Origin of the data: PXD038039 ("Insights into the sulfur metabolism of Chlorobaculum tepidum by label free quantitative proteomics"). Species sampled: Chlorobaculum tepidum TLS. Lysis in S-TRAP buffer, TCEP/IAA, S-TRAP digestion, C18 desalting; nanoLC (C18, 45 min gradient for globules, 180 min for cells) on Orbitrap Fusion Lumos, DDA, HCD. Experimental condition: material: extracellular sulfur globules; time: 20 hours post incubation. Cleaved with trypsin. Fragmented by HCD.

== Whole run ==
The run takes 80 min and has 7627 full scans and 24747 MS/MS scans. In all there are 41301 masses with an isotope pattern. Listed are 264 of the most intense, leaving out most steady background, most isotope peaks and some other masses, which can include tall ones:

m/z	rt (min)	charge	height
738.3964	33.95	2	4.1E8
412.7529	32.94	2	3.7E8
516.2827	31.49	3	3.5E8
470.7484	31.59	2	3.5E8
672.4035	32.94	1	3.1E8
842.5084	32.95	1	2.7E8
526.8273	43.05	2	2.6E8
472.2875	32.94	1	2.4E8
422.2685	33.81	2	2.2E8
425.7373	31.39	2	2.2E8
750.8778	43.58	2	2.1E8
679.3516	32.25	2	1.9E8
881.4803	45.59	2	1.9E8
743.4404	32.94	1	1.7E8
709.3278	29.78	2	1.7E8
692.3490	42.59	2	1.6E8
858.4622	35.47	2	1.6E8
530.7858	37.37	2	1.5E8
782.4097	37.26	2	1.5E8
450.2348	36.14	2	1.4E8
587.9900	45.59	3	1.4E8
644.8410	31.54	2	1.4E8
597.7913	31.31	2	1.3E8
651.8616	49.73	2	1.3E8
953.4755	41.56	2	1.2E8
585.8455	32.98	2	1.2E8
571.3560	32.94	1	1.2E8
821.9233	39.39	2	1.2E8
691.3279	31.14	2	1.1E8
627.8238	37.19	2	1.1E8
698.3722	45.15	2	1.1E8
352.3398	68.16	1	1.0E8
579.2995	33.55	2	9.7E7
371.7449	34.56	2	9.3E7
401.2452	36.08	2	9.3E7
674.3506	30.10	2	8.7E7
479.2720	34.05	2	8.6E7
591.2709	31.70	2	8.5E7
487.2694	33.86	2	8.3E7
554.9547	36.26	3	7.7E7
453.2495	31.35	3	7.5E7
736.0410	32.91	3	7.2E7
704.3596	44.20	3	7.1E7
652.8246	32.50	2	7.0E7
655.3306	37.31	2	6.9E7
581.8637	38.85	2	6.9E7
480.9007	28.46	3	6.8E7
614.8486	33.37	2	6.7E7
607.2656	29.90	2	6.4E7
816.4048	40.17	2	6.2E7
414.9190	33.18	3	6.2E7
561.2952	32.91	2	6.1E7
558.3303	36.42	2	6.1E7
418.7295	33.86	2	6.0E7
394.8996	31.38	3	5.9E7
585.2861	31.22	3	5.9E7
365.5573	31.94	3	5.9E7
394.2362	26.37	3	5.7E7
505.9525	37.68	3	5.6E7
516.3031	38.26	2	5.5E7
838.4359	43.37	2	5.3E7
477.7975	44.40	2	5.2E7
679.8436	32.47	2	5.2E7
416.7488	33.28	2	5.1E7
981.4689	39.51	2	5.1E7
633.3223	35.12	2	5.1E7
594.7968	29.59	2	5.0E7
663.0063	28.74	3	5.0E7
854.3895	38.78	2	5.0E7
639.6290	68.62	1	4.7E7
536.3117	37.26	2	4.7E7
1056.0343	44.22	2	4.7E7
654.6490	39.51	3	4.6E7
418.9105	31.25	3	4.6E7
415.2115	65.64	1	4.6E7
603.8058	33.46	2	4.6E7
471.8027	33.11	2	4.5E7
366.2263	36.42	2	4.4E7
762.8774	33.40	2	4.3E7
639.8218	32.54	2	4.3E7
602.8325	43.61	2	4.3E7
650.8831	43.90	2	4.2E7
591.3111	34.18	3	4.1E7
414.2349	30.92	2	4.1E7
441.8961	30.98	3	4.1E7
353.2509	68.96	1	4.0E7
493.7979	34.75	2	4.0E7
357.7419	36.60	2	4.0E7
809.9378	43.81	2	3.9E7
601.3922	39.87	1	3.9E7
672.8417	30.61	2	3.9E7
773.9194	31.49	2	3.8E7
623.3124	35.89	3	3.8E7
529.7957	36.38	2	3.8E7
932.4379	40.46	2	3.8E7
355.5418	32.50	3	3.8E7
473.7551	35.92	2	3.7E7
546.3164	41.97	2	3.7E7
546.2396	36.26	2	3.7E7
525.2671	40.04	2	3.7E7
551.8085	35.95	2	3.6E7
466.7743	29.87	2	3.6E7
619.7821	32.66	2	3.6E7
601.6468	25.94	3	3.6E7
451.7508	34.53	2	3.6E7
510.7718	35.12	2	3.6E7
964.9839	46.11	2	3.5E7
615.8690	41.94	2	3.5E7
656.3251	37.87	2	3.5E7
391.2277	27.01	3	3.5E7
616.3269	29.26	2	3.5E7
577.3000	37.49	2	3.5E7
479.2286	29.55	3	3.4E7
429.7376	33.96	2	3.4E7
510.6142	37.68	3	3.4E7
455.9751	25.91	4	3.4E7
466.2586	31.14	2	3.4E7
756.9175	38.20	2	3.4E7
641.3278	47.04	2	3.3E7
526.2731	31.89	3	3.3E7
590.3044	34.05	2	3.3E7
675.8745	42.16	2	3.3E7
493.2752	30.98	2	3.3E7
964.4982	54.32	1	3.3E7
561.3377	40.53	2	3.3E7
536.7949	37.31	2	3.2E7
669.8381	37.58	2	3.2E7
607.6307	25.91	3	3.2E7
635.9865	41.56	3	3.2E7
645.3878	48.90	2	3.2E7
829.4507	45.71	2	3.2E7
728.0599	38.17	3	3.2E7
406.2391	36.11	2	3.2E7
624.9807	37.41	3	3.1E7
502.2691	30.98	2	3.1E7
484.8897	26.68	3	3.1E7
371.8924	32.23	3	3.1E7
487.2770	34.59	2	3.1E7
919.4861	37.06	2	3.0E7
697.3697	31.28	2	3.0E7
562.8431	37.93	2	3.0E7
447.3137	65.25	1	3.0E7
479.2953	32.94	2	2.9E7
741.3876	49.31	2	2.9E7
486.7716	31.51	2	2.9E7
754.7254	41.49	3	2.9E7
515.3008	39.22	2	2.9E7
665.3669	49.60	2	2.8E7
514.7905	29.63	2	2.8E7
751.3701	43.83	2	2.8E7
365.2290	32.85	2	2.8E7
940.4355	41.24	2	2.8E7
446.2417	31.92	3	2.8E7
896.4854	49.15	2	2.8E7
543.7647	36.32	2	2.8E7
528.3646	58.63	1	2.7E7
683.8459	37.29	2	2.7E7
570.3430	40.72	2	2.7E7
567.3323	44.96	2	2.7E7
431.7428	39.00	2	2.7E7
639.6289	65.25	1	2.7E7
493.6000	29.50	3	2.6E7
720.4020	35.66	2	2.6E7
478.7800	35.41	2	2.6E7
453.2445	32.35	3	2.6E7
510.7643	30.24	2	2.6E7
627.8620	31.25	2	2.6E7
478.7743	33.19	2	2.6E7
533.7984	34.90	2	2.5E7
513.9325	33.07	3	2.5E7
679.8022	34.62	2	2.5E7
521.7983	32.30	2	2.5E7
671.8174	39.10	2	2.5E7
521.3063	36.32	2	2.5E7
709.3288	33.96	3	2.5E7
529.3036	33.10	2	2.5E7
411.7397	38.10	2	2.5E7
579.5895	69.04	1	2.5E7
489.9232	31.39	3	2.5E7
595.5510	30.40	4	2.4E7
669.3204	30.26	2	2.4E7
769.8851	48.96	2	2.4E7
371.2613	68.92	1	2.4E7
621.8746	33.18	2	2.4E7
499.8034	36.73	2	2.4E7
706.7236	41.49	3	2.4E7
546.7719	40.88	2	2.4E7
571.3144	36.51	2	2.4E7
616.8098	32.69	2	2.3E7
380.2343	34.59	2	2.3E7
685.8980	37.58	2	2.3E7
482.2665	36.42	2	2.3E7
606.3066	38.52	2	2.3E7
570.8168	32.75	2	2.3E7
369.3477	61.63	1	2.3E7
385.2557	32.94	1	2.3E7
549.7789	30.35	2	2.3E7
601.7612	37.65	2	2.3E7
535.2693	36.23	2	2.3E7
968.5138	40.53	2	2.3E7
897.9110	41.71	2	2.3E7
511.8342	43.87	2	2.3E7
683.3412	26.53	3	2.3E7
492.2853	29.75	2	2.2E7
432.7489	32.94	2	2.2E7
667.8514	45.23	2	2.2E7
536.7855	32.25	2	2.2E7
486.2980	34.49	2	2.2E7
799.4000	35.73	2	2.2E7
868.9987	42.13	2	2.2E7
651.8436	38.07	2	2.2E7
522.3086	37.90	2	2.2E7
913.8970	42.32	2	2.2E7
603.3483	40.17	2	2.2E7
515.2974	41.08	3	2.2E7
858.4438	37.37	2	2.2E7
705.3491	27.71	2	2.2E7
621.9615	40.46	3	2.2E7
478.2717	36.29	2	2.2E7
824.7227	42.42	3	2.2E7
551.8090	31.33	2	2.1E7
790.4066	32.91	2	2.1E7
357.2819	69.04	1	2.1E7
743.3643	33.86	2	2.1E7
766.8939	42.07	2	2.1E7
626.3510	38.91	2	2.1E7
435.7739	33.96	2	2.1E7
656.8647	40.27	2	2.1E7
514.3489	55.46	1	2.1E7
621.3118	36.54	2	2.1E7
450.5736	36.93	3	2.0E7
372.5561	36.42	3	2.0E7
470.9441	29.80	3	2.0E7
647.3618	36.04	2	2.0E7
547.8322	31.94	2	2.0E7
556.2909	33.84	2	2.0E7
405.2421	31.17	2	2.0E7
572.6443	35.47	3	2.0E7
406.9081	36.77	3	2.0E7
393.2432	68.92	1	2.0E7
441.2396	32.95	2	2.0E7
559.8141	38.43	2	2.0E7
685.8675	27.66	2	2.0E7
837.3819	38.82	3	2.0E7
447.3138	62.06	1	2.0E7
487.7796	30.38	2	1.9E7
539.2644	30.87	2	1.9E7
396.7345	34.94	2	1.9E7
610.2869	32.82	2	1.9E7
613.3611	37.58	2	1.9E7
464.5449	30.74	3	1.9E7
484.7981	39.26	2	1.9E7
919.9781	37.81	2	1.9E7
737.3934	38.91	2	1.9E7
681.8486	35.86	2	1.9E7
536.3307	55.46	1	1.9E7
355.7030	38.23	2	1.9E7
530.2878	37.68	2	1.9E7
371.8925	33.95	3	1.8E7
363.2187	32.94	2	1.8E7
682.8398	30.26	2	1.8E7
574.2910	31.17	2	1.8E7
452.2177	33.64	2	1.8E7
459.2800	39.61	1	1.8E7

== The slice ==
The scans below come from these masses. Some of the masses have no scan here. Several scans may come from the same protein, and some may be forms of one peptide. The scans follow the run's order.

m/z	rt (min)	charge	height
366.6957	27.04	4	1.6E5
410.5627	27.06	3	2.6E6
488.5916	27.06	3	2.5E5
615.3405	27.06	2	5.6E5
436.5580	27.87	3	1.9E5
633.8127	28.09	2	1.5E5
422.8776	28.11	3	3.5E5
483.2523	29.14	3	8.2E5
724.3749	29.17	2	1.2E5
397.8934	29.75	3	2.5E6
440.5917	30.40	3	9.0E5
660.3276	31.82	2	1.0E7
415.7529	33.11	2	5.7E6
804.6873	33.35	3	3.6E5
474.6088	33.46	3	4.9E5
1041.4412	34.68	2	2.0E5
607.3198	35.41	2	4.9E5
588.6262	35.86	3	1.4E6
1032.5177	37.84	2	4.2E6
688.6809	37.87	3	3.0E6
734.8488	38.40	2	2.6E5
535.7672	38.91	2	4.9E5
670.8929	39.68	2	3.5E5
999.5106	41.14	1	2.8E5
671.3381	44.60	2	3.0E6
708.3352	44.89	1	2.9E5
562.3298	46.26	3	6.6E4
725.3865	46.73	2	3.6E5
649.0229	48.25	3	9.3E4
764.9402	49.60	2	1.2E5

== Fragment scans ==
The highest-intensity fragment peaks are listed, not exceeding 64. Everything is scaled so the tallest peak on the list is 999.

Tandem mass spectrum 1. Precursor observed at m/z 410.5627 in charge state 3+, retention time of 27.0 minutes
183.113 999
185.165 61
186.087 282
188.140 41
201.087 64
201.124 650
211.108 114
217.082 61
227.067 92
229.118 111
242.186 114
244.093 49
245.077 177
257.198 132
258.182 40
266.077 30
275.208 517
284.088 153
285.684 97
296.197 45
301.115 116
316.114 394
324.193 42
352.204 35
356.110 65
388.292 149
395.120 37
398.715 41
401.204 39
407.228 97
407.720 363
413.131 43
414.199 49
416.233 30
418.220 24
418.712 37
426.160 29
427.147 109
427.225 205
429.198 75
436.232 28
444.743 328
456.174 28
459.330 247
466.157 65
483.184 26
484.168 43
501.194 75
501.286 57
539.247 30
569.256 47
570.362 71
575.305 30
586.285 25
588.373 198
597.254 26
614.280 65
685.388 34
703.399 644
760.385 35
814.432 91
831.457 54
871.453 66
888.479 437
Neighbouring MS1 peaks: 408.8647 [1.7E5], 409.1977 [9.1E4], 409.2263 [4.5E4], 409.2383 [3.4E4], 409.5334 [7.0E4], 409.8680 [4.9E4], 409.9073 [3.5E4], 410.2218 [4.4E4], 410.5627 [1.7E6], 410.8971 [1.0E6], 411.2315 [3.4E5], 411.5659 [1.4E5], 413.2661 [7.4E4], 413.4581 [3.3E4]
Likeliest peptide: EVIGQDEAIKK [0.99]
Peak annotations: 275.208: y2; 388.292: y3; 459.330: y4; 588.373: y5; 703.399: y6; 352.204: y6(2+); 831.457: y7; 416.233: y7(2+); 888.479: y8; 444.743: y8(2+); 501.286: y9(2+); 229.118: b2; 257.198: y2-18; 258.182: y2-17; 570.362: y5-18; 285.684: y5-18(2+); 685.388: y6-18; 814.432: y7-17; 407.228: y7-18(2+); 407.720: y7-17(2+); 871.453: y8-17; 436.232: y8-17(2+); 211.108: b2-18; 324.193: b3-18; 201.124: a2; 186.087: int GQ; 201.087: int EA; 217.082: int DE-28; 227.067: int DE-18; 242.186: int IK; 244.093: int QD; 245.077: int DE; 301.115: int GQD; 316.114: int DEA; 414.199: int IGQD; 429.198: int DEAI

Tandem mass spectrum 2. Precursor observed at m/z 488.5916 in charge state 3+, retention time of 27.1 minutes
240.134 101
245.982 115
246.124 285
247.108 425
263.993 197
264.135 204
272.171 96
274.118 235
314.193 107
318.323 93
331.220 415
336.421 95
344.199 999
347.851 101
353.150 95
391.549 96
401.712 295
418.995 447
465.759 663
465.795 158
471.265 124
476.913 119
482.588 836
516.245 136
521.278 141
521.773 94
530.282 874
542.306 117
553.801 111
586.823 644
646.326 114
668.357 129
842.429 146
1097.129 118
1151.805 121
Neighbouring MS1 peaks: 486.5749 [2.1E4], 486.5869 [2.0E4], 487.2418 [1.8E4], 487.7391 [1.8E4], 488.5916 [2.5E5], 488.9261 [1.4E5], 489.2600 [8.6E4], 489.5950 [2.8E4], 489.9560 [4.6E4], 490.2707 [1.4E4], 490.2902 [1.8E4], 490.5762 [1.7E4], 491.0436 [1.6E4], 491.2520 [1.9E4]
Likeliest peptide: QYIEKDGALDRR [0.99]
Peak annotations: 331.220: y2; 344.199: y6(2+); 401.712: y7(2+); 465.759: y8(2+); 530.282: y9(2+); 586.823: y10(2+); 391.549: y10(3+); 668.357: y11(2+); 314.193: y2-17; 542.306: y4-17; 521.278: y9-18(2+); 521.773: y9-17(2+); 274.118: b2-18; 516.245: b4-18; 264.135: a2; 482.588: precursor-18(3+)

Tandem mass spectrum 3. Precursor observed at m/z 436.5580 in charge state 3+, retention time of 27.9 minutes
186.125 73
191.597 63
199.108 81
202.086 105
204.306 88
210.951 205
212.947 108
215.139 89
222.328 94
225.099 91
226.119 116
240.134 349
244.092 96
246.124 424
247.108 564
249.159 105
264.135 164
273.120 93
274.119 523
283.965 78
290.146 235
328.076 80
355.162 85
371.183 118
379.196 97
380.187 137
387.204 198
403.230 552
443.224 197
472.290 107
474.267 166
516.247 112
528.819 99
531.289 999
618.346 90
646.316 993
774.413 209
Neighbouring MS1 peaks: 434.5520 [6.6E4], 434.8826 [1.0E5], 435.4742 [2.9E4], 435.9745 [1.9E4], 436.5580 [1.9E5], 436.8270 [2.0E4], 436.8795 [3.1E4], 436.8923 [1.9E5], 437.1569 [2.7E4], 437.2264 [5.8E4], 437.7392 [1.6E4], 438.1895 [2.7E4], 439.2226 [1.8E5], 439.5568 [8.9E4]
Likeliest peptide: QYIEKDGALDR [0.99]
Peak annotations: 290.146: y2; 403.230: y3; 474.267: y4; 531.289: y5; 646.316: y6; 774.413: y7; 273.120: y2-17; 379.196: y7-17(2+); 443.224: y8-18(2+); 274.119: b2-18; 387.204: b3-18; 516.247: b4-18; 380.187: b6-18(2+); 264.135: a2; 244.092: int DGA

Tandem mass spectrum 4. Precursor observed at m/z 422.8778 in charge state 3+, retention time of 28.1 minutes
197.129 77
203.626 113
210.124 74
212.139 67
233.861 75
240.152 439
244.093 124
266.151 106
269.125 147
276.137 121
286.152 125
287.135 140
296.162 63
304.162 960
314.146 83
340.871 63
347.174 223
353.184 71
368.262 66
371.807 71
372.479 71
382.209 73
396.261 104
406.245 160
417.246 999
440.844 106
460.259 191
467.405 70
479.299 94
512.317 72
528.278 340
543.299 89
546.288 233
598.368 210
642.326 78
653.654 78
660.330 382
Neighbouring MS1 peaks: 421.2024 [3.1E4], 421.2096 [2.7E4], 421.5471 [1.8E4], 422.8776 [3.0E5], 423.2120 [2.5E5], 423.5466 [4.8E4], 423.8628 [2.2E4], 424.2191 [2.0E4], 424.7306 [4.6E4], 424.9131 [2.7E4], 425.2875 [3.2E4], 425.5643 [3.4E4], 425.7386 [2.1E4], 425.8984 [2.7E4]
Likeliest peptide: M[Oxidation]KALM[Oxidation]NELER [0.99]
Peak annotations: 304.162: y2; 417.246: y3; 546.288: y4; 660.330: y5; 276.137: b2; 347.174: b3; 460.259: b4; 286.152: y2-18; 287.135: y2-17; 528.278: y4-18; 642.326: y5-18; 212.139: b2-64; 396.261: b4-64; 543.299: b5-64; 244.093: int NE

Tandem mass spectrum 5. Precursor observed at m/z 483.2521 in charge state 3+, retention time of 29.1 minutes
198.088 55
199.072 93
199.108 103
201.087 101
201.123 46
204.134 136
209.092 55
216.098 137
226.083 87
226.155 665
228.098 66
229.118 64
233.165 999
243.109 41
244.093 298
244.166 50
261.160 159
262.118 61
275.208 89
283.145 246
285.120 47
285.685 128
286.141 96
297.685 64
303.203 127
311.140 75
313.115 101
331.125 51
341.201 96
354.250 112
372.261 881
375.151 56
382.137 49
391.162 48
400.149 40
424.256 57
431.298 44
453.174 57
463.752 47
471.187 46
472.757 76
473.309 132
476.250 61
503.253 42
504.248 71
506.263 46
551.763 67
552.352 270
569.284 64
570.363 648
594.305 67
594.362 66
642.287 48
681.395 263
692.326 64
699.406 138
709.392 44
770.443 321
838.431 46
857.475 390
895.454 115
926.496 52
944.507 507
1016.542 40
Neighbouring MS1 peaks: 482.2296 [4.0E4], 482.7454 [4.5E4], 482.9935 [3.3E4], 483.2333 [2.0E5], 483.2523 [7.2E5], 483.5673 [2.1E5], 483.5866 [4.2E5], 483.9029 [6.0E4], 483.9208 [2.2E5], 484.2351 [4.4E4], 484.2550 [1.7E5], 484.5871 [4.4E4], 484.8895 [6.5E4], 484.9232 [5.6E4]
Likeliest peptide: FLDGASSAEPTPKK [0.99]
Peak annotations: 275.208: y2; 372.261: y3; 473.309: y4; 570.363: y5; 285.685: y5(2+); 699.406: y6; 770.443: y7; 857.475: y8; 944.507: y9; 472.757: y9(2+); 594.305: y12(2+); 261.160: b2; 504.248: b5; 354.250: y3-18; 552.352: y5-18; 681.395: y6-18; 341.201: y6-18(2+); 926.496: y9-18; 463.752: y9-18(2+); 233.165: a2; 476.250: a5; 198.088: int GAS-18; 199.108: int PT; 201.087: int AE; 201.123: int LD-28; 216.098: int GAS; 226.155: int PK; 229.118: int LD; 244.093: int DGA; 286.141: int LDG; 331.125: int DGAS; 375.151: int SSAE; 424.256: int PTPK

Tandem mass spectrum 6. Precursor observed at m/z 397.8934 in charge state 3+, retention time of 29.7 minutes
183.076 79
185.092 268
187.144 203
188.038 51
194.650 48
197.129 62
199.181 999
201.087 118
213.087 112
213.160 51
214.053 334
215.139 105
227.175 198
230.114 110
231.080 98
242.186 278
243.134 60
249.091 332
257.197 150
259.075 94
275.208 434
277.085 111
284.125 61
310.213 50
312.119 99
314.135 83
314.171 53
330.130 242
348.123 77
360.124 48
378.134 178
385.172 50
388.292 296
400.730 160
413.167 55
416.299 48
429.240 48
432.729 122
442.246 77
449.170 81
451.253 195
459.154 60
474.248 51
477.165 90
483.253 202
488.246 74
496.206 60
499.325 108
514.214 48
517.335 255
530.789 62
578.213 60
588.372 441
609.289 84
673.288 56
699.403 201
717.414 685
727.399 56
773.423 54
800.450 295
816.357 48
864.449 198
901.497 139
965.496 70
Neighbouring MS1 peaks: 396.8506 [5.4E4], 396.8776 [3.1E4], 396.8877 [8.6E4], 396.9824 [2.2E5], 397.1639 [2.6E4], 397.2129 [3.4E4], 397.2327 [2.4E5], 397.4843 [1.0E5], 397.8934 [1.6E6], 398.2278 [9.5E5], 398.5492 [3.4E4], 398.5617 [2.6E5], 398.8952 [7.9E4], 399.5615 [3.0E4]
Likeliest peptide: LLTM[Oxidation]EAELKK [0.99]
Peak annotations: 275.208: y2; 388.292: y3; 194.650: y3(2+); 517.335: y4; 588.372: y5; 717.414: y6; 864.449: y7; 432.729: y7(2+); 965.496: y8; 483.253: y8(2+); 227.175: b2; 257.197: y2-18; 499.325: y4-18; 699.403: y6-18; 800.450: y7-64; 400.730: y7-64(2+); 901.497: y8-64; 451.253: y8-64(2+); 474.248: y8-18(2+); 530.789: y9-18(2+); 310.213: b3-18; 199.181: a2; 183.076: int EA-18; 187.144: int LT-28; 197.129: int LT-18; 201.087: int EA; 215.139: int LT; 231.080: int TM[Oxidation]-18; 242.186: int LK; 243.134: int EL; 249.091: int TM[Oxidation]; 259.075: int M[Oxidation]E-18; 277.085: int M[Oxidation]E; 312.119: int EAE-18; 314.171: int AEL; 330.130: int EAE; 348.123: int M[Oxidation]EA; 360.124: int TM[Oxidation]E-18; 378.134: int TM[Oxidation]E; 449.170: int TM[Oxidation]EA; 477.165: int M[Oxidation]EAE

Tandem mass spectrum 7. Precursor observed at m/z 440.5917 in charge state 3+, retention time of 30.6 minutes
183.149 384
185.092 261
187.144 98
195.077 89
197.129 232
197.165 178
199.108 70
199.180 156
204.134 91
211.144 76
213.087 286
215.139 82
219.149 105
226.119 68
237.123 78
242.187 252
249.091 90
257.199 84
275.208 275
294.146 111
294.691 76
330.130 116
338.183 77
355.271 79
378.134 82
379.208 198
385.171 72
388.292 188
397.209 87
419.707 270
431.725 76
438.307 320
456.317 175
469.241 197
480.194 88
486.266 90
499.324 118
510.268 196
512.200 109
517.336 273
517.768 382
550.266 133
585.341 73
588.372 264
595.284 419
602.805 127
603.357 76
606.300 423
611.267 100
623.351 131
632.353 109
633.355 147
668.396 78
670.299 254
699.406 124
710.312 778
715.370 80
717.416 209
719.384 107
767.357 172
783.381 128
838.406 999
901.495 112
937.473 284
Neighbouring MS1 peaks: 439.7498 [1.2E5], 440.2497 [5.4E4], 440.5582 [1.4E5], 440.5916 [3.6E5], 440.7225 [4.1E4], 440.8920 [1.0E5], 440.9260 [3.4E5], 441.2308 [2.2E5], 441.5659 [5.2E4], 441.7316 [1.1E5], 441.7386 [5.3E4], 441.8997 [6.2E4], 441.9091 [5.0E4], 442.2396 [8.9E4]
Relative to scan 6, the neutral mass is about 128.09 Da heavier. Shared peaks include scan 6's y2, y3, y4, y5 and y6. Moved by the same mass: that scan's b2 to 355.271 (b3 here).
Likeliest peptide: KLLTM[Oxidation]EAELKK [0.99]
Peak annotations: 275.208: y2; 388.292: y3; 517.336: y4; 588.372: y5; 294.691: y5(2+); 717.416: y6; 242.187: b2; 355.271: b3; 456.317: b4; 603.357: b5; 257.199: y2-18; 499.324: y4-18; 699.406: y6-18; 901.495: y8-64; 438.307: b4-18; 585.341: b5-18; 668.396: b6-64; 715.370: b6-17; 330.130: int EAE; 378.134: int TM[Oxidation]E

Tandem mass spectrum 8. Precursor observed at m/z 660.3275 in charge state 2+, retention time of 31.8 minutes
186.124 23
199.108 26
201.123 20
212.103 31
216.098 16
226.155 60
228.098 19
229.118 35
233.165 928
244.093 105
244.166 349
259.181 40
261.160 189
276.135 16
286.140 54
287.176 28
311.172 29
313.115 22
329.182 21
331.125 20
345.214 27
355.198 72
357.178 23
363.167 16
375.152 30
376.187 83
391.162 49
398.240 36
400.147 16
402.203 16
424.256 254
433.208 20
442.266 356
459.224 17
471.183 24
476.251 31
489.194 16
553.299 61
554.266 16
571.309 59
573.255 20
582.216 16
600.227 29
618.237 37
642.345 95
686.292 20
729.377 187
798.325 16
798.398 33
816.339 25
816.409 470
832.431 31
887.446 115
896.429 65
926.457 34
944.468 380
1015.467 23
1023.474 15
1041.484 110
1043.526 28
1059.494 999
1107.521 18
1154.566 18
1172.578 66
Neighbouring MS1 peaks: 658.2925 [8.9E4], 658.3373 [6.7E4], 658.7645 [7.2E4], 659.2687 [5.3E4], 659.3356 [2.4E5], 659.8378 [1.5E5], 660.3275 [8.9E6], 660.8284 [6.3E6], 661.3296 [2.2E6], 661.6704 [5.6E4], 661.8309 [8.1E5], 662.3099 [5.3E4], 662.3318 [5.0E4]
Relative to scan 5, the neutral mass is about 128.09 Da lighter. Recurring here: that scan's b2. Shifted by that mass: scan 5's y3 to 244.166 (y2 here), y4 to 345.214 (y3 here), y5 to 442.266 (y4 here), y6 to 571.309 (y5 here), y7 to 642.345 (y6 here).
Likeliest peptide: FLDGASSAEPTPK [0.99]
Peak annotations: 244.166: y2; 345.214: y3; 442.266: y4; 571.309: y5; 642.345: y6; 729.377: y7; 816.409: y8; 887.446: y9; 944.468: y10; 1059.494: y11; 1172.578: y12; 261.160: b2; 376.187: b3; 433.208: b4; 226.155: y2-18; 424.256: y4-18; 553.299: y5-18; 798.398: y8-18; 926.457: y10-18; 1041.484: y11-18; 1154.566: y12-18; 233.165: a2; 199.108: int PT; 201.123: int LD-28; 216.098: int GAS; 229.118: int LD; 244.093: int DGA; 286.140: int LDG; 331.125: int DGAS; 357.178: int LDGA; 375.152: int SSAE

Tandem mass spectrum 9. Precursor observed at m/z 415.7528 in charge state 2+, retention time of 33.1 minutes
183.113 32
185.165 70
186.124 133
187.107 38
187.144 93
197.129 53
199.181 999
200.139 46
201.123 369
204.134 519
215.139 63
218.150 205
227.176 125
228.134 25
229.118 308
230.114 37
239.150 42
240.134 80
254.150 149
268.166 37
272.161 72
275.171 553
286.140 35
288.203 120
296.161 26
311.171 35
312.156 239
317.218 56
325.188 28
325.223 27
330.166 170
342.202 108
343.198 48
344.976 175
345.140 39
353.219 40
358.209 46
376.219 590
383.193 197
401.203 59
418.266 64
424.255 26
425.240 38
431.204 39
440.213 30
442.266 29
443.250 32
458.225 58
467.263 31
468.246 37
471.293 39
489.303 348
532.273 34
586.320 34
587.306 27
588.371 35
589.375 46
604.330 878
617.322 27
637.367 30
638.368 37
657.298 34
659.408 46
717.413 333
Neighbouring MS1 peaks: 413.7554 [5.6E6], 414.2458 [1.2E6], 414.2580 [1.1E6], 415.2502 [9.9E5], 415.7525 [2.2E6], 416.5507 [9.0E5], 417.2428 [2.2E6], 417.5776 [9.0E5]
Likeliest peptide: IIDITAGK [0.99]
Peak annotations: 204.134: y2; 275.171: y3; 376.219: y4; 489.303: y5; 604.330: y6; 717.413: y7; 227.176: b2; 342.202: b3; 186.124: y2-18; 187.107: y2-17; 358.209: y4-18; 471.293: y5-18; 586.320: y6-18; 587.306: y6-17; 199.181: a2; 187.144: int IT-28; 197.129: int IT-18; 201.123: int ID-28; 215.139: int IT; 229.118: int ID; 230.114: int TAG; 312.156: int DIT-18; 330.166: int DIT; 343.198: int ITAG; 401.203: int DITA; 443.250: int IDIT

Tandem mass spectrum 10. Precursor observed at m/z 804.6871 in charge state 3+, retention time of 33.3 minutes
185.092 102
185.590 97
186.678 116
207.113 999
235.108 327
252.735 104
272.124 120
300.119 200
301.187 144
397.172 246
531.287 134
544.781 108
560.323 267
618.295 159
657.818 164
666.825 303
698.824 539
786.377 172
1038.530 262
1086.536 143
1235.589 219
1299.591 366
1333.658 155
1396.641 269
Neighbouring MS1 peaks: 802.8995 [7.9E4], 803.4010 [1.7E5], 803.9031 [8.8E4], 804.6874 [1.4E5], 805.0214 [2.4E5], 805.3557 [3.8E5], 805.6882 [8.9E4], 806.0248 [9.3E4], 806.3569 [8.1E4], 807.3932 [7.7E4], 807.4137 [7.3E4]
Likeliest peptide: SFSTGGGM[Oxidation]GFAPPSDATGDYKAM[Oxidation]K [0.60]
Peak annotations: 1299.591: y12; 1396.641: y13; 698.824: y13(2+); 235.108: b2; 301.187: y3-64; 1235.589: y12-64; 666.825: y13-64(2+); 207.113: a2; 185.092: int PS; 300.119: int PSD; 397.172: int PPSD

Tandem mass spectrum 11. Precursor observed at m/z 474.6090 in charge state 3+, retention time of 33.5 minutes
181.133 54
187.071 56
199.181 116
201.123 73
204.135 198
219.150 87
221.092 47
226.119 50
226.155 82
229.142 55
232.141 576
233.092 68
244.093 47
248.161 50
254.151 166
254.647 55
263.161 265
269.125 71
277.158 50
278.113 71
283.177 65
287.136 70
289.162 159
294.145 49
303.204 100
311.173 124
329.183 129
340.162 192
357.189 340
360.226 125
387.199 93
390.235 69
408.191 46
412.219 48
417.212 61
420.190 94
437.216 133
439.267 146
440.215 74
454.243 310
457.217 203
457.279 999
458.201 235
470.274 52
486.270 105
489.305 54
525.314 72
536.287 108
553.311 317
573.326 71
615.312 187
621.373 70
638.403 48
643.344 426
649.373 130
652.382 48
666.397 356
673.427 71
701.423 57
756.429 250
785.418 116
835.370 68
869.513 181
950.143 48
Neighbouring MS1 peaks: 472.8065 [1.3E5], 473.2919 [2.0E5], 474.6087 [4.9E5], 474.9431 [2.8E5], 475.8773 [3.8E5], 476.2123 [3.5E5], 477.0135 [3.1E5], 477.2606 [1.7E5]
Likeliest peptide: KNNPVLIGEPGVGK [0.99]
Peak annotations: 204.135: y2; 303.204: y3; 360.226: y4; 457.279: y5; 229.142: y5(2+); 643.344: y7; 756.429: y8; 869.513: y9; 357.189: b3; 454.243: b4; 553.311: b5; 277.158: b5(2+); 666.397: b6; 226.119: b2-17; 340.162: b3-17; 437.216: b4-17; 536.287: b5-17; 649.373: b6-17; 525.314: a5; 638.403: a6; 187.071: int GE; 254.151: int PGV; 311.173: int NPV

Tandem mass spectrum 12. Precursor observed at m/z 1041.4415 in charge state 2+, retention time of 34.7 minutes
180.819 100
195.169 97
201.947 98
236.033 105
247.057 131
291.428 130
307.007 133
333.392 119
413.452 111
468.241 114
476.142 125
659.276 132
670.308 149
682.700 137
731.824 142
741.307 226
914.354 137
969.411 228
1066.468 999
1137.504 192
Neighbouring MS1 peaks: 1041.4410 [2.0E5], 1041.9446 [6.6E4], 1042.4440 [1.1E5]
Likeliest peptide: unidentified

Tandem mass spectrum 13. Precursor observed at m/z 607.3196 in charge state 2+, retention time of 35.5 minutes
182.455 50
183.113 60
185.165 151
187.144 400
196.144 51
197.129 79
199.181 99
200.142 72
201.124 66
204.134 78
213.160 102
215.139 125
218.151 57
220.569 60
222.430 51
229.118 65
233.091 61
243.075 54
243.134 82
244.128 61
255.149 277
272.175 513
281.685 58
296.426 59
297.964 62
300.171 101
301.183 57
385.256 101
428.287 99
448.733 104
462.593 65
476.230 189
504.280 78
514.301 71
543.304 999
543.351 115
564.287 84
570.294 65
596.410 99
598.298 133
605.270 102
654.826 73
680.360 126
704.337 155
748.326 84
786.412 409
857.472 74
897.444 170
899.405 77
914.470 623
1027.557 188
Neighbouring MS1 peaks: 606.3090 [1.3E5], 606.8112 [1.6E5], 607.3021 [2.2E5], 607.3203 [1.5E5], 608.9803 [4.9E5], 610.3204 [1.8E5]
Likeliest peptide: unknown

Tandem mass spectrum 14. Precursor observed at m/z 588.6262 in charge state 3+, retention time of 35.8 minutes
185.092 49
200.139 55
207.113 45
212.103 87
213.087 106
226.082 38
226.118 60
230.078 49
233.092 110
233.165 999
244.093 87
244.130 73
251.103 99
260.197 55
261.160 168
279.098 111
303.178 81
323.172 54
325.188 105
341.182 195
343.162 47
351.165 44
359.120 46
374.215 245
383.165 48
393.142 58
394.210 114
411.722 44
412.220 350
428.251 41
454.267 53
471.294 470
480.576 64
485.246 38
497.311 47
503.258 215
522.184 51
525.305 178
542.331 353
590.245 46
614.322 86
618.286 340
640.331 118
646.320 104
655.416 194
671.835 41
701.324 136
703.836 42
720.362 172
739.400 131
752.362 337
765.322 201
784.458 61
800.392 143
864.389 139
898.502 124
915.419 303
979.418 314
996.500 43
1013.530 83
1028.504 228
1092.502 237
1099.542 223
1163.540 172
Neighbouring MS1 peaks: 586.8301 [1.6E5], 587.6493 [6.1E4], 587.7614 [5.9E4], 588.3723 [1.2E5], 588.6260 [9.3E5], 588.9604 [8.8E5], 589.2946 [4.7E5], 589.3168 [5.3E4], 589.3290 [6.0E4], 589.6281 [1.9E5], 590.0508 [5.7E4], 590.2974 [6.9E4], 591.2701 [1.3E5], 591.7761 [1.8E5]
Likeliest peptide: FLPDKAIDVM[Oxidation]DEAGAR [0.99]
Peak annotations: 303.178: y3; 374.215: y4; 503.258: y5; 618.286: y6; 765.322: y7; 383.165: y7(2+); 864.389: y8; 979.418: y9; 1092.502: y10; 1163.540: y11; 646.320: y12(2+); 703.836: y13(2+); 752.362: y14(2+); 261.160: b2; 485.246: y5-18; 701.324: y7-64; 351.165: y7-64(2+); 915.419: y9-64; 1028.504: y10-64; 1099.542: y11-64; 614.322: y12-64(2+); 671.835: y13-64(2+); 720.362: y14-64(2+); 800.392: y15-17(2+); 233.165: a2; 185.092: int PD-28; 200.139: int KA; 213.087: int PD; 244.130: int DK; 341.182: int PDK; 412.220: int PDKA; 428.251: int DKAI; 454.267: int LPDK; 525.305: int PDKAI; 640.331: int PDKAID

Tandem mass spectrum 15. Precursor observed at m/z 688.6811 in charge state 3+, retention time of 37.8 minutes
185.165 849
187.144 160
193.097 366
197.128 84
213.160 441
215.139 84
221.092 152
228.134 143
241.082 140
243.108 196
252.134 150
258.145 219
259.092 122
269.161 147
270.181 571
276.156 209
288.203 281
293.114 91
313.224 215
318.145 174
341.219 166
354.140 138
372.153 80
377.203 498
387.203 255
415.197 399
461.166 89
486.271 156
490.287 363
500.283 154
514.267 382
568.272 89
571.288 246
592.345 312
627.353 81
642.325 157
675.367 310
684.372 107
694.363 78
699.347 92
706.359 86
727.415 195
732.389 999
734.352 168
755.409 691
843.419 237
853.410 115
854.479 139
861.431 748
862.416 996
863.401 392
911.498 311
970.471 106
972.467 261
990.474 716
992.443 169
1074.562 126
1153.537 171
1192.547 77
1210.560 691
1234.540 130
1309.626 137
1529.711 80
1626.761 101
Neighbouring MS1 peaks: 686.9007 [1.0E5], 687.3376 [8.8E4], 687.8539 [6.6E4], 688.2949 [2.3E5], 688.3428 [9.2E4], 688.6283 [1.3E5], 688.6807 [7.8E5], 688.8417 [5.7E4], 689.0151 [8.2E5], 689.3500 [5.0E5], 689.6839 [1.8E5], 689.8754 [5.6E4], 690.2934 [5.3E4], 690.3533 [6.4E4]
Likeliest peptide: LVGAPPGYVGYEEGGQLTEK [0.99]
Peak annotations: 276.156: y2; 377.203: y3; 490.287: y4; 675.367: y6; 732.389: y7; 861.431: y8; 990.474: y9; 1153.537: y10; 1210.560: y11; 1309.626: y12; 1529.711: y14; 1626.761: y15; 862.416: y16(2+); 213.160: b2; 270.181: b3; 341.219: b4; 592.345: b7; 755.409: b8; 854.479: b9; 911.498: b10; 1074.562: b11; 258.145: y2-18; 843.419: y8-18; 972.467: y9-18; 568.272: y10-18(2+); 1192.547: y11-18; 853.410: y16-18(2+); 185.165: a2; 313.224: a4; 727.415: a8; 187.144: int LT-28; 193.097: int GY-28; 197.128: int LT-18; 215.139: int LT; 221.092: int GY; 228.134: int VGA; 241.082: int EE-18; 243.108: int GGQ; 252.134: int PPG; 259.092: int EE; 293.114: int YE; 318.145: int PGY; 372.153: int EGGQ; 415.197: int PPGY; 514.267: int PPGYV; 571.288: int PPGYVG

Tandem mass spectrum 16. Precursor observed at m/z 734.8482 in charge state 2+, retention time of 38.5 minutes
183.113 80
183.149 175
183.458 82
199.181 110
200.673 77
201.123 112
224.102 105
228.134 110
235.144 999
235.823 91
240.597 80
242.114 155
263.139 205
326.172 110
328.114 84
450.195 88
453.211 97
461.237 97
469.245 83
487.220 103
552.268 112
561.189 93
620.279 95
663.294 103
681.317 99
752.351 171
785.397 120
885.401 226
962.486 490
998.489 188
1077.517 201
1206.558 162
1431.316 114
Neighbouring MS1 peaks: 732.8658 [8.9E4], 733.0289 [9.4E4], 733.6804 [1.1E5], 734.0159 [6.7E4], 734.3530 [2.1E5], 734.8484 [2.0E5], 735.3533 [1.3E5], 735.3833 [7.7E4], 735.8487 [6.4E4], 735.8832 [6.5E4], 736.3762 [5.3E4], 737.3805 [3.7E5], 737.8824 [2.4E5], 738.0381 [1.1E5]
Likeliest peptide: YVEDPLAEEM[Dioxidation]LK [0.90]
Peak annotations: 552.268: y4; 681.317: y5; 752.351: y6; 962.486: y8; 1077.517: y9; 1206.558: y10; 263.139: b2; 235.144: a2; 326.172: int DPL

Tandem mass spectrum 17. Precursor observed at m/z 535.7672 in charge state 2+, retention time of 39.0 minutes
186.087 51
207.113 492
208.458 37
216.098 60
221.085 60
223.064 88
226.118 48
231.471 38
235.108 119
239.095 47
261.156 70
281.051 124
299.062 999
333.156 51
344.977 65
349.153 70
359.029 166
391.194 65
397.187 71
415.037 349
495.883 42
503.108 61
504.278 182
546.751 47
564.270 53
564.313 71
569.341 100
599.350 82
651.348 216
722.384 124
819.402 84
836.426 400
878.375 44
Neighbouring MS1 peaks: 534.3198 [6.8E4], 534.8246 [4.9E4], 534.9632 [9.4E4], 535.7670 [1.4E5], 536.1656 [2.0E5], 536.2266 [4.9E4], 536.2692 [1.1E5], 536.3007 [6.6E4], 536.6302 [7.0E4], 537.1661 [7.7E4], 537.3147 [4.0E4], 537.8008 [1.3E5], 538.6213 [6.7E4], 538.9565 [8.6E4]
Likeliest peptide: SFNAFITDR [0.99]
Peak annotations: 391.194: y3; 504.278: y4; 651.348: y5; 722.384: y6; 836.426: y7; 235.108: b2; 349.153: b3; 819.402: y7-17; 207.113: a2; 333.156: int FNA

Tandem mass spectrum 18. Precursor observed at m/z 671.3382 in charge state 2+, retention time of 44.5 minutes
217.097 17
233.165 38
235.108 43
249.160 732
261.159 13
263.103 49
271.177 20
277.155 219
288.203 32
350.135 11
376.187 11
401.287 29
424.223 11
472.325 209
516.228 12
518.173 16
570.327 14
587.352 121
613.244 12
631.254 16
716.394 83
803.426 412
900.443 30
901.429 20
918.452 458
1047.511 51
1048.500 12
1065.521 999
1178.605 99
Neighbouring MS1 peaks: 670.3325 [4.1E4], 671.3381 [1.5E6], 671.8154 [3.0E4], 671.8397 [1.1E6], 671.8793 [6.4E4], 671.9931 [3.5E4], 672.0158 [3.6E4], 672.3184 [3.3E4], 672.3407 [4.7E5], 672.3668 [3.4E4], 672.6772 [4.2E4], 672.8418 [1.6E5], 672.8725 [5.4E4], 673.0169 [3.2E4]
Likeliest peptide: YLFDSEDALIR [0.99]
Peak annotations: 288.203: y2; 401.287: y3; 472.325: y4; 587.352: y5; 716.394: y6; 803.426: y7; 918.452: y8; 1065.521: y9; 1178.605: y10; 277.155: b2; 424.223: b3; 271.177: y2-17; 570.327: y5-17; 900.443: y8-18; 901.429: y8-17; 1047.511: y9-18; 1048.500: y9-17; 249.160: a2; 233.165: int LF-28; 235.108: int FD-28; 261.159: int LF; 263.103: int FD; 350.135: int FDS; 376.187: int LFD

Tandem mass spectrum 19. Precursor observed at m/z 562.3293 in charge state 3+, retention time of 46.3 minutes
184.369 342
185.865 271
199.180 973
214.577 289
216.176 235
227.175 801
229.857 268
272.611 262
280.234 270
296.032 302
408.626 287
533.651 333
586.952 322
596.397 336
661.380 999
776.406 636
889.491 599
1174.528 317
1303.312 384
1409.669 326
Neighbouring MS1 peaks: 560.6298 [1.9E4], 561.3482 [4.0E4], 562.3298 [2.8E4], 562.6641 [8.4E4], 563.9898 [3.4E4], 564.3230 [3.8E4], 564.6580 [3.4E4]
Likeliest peptide: LLLASANLLDPNFKR [0.90]
Peak annotations: 661.380: y5; 776.406: y6; 889.491: y7; 227.175: b2; 199.180: a2

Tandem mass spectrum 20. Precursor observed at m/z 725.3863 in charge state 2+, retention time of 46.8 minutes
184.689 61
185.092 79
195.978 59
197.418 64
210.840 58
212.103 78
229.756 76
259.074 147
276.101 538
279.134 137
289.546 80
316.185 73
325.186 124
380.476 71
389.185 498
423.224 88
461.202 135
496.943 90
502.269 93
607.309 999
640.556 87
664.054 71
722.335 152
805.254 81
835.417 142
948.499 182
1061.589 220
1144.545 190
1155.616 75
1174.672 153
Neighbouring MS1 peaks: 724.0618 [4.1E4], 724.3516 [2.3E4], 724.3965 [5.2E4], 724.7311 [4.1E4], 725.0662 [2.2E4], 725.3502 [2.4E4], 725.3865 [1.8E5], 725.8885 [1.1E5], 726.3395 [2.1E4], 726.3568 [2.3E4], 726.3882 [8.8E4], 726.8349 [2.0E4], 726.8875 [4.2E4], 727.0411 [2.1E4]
Likeliest peptide: M[Oxidation]QLLLLDPSFEK [0.99]
Peak annotations: 423.224: y3; 607.309: y5; 722.335: y6; 835.417: y7; 948.499: y8; 1061.589: y9; 1174.672: y10; 276.101: b2; 389.185: b3; 502.269: b4; 212.103: b2-64; 259.074: b2-17; 325.186: b3-64; 185.092: int PS; 461.202: int PSFE

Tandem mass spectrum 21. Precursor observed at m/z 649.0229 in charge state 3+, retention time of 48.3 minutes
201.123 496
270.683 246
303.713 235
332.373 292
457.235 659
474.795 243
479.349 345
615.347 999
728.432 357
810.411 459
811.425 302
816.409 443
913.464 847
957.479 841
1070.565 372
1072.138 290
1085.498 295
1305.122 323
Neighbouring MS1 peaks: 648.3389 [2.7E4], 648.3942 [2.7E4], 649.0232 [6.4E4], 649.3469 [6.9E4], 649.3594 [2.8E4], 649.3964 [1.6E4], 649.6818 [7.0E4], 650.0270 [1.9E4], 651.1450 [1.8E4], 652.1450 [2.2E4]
Likeliest peptide: DPSRPIGSFIFLGPTGVGK [0.90]
Peak annotations: 615.347: y7; 728.432: y8; 810.411: b8; 957.479: b9; 1070.565: b10

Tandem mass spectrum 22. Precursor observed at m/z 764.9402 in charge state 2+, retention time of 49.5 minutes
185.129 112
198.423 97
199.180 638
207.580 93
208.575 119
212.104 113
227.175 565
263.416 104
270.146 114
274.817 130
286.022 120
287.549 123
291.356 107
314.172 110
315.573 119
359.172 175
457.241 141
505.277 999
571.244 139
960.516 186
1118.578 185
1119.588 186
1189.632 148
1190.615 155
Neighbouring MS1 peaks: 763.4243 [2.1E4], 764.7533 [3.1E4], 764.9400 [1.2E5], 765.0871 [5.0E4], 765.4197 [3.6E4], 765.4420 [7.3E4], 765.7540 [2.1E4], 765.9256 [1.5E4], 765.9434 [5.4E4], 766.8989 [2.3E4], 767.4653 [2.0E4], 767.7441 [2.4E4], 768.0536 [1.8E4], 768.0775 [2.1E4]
Likeliest peptide: LLLASANLLDPNFK [0.90]
Peak annotations: 505.277: y4; 960.516: y8; 1118.578: y10; 1189.632: y11; 227.175: b2; 199.180: a2; 185.129: int LA; 212.104: int PN; 359.172: int PNF; 1119.588: y10+i

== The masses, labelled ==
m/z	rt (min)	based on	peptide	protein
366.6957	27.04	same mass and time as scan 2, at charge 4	QYIEKDGALDRR	clpC
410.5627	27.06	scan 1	EVIGQDEAIKK	clpC
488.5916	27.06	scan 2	QYIEKDGALDRR	clpC
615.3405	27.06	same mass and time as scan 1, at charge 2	EVIGQDEAIKK	clpC
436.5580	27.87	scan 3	QYIEKDGALDR	clpC
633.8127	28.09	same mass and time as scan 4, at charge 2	M[Oxidation]KALM[Oxidation]NELER	clpC
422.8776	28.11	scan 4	M[Oxidation]KALM[Oxidation]NELER	clpC
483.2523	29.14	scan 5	FLDGASSAEPTPKK	clpC
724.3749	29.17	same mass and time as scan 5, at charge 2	FLDGASSAEPTPKK	clpC
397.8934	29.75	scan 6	LLTM[Oxidation]EAELKK	clpC
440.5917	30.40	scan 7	KLLTM[Oxidation]EAELKK	clpC
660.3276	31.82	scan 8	FLDGASSAEPTPK	clpC
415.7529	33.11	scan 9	IIDITAGK	clpC
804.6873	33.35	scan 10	SFSTGGGM[Oxidation]GFAPPSDATGDYKAM[Oxidation]K (uncertain)	clpC, if the peptide is right
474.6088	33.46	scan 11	KNNPVLIGEPGVGK	clpC
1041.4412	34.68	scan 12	unknown	-
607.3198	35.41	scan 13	unknown	-
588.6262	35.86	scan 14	FLPDKAIDVM[Oxidation]DEAGAR	clpC
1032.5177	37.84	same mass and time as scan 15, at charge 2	LVGAPPGYVGYEEGGQLTEK	clpC
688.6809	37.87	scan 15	LVGAPPGYVGYEEGGQLTEK	clpC
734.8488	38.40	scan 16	YVEDPLAEEM[Dioxidation]LK	clpC
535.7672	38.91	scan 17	SFNAFITDR	Uncharacterized protein (Q8KCU6)
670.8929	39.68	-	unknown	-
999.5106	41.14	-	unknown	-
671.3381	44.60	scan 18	YLFDSEDALIR	clpC
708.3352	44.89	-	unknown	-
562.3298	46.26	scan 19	LLLASANLLDPNFKR	CT0663
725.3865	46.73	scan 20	M[Oxidation]QLLLLDPSFEK	Uncharacterized protein (Q8KCU6)
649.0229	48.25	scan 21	DPSRPIGSFIFLGPTGVGK	clpC
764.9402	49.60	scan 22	LLLASANLLDPNFK	CT0663

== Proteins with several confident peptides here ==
- Scans 1, 2, 3, 4, 5, 6, 7, 8, 9, 11, 14, 15, 16, 18 and 21: 15 peptides of ATP-dependent Clp protease, ATP-binding subunit ClpC (clpC, Q8KFX9). These scans cover residues 223-236, 283-292, 344-355, 408-423, 520-541, 555-573, 583-593, 608-627, 748-755, 798-809 and 831-844 of its 854 residues. Scan 10 may belong here too.
- Scans 17 and 20: 2 peptides of Uncharacterized protein (CT1314, Q8KCU6). These scans cover residues 163-171 and 267-278 of its 442 residues.
- Scans 19 and 22: 2 peptides of UPF0301 protein CT0663 (CT0663, Q8KEM4). These scans cover residues 13-27 of its 187 residues.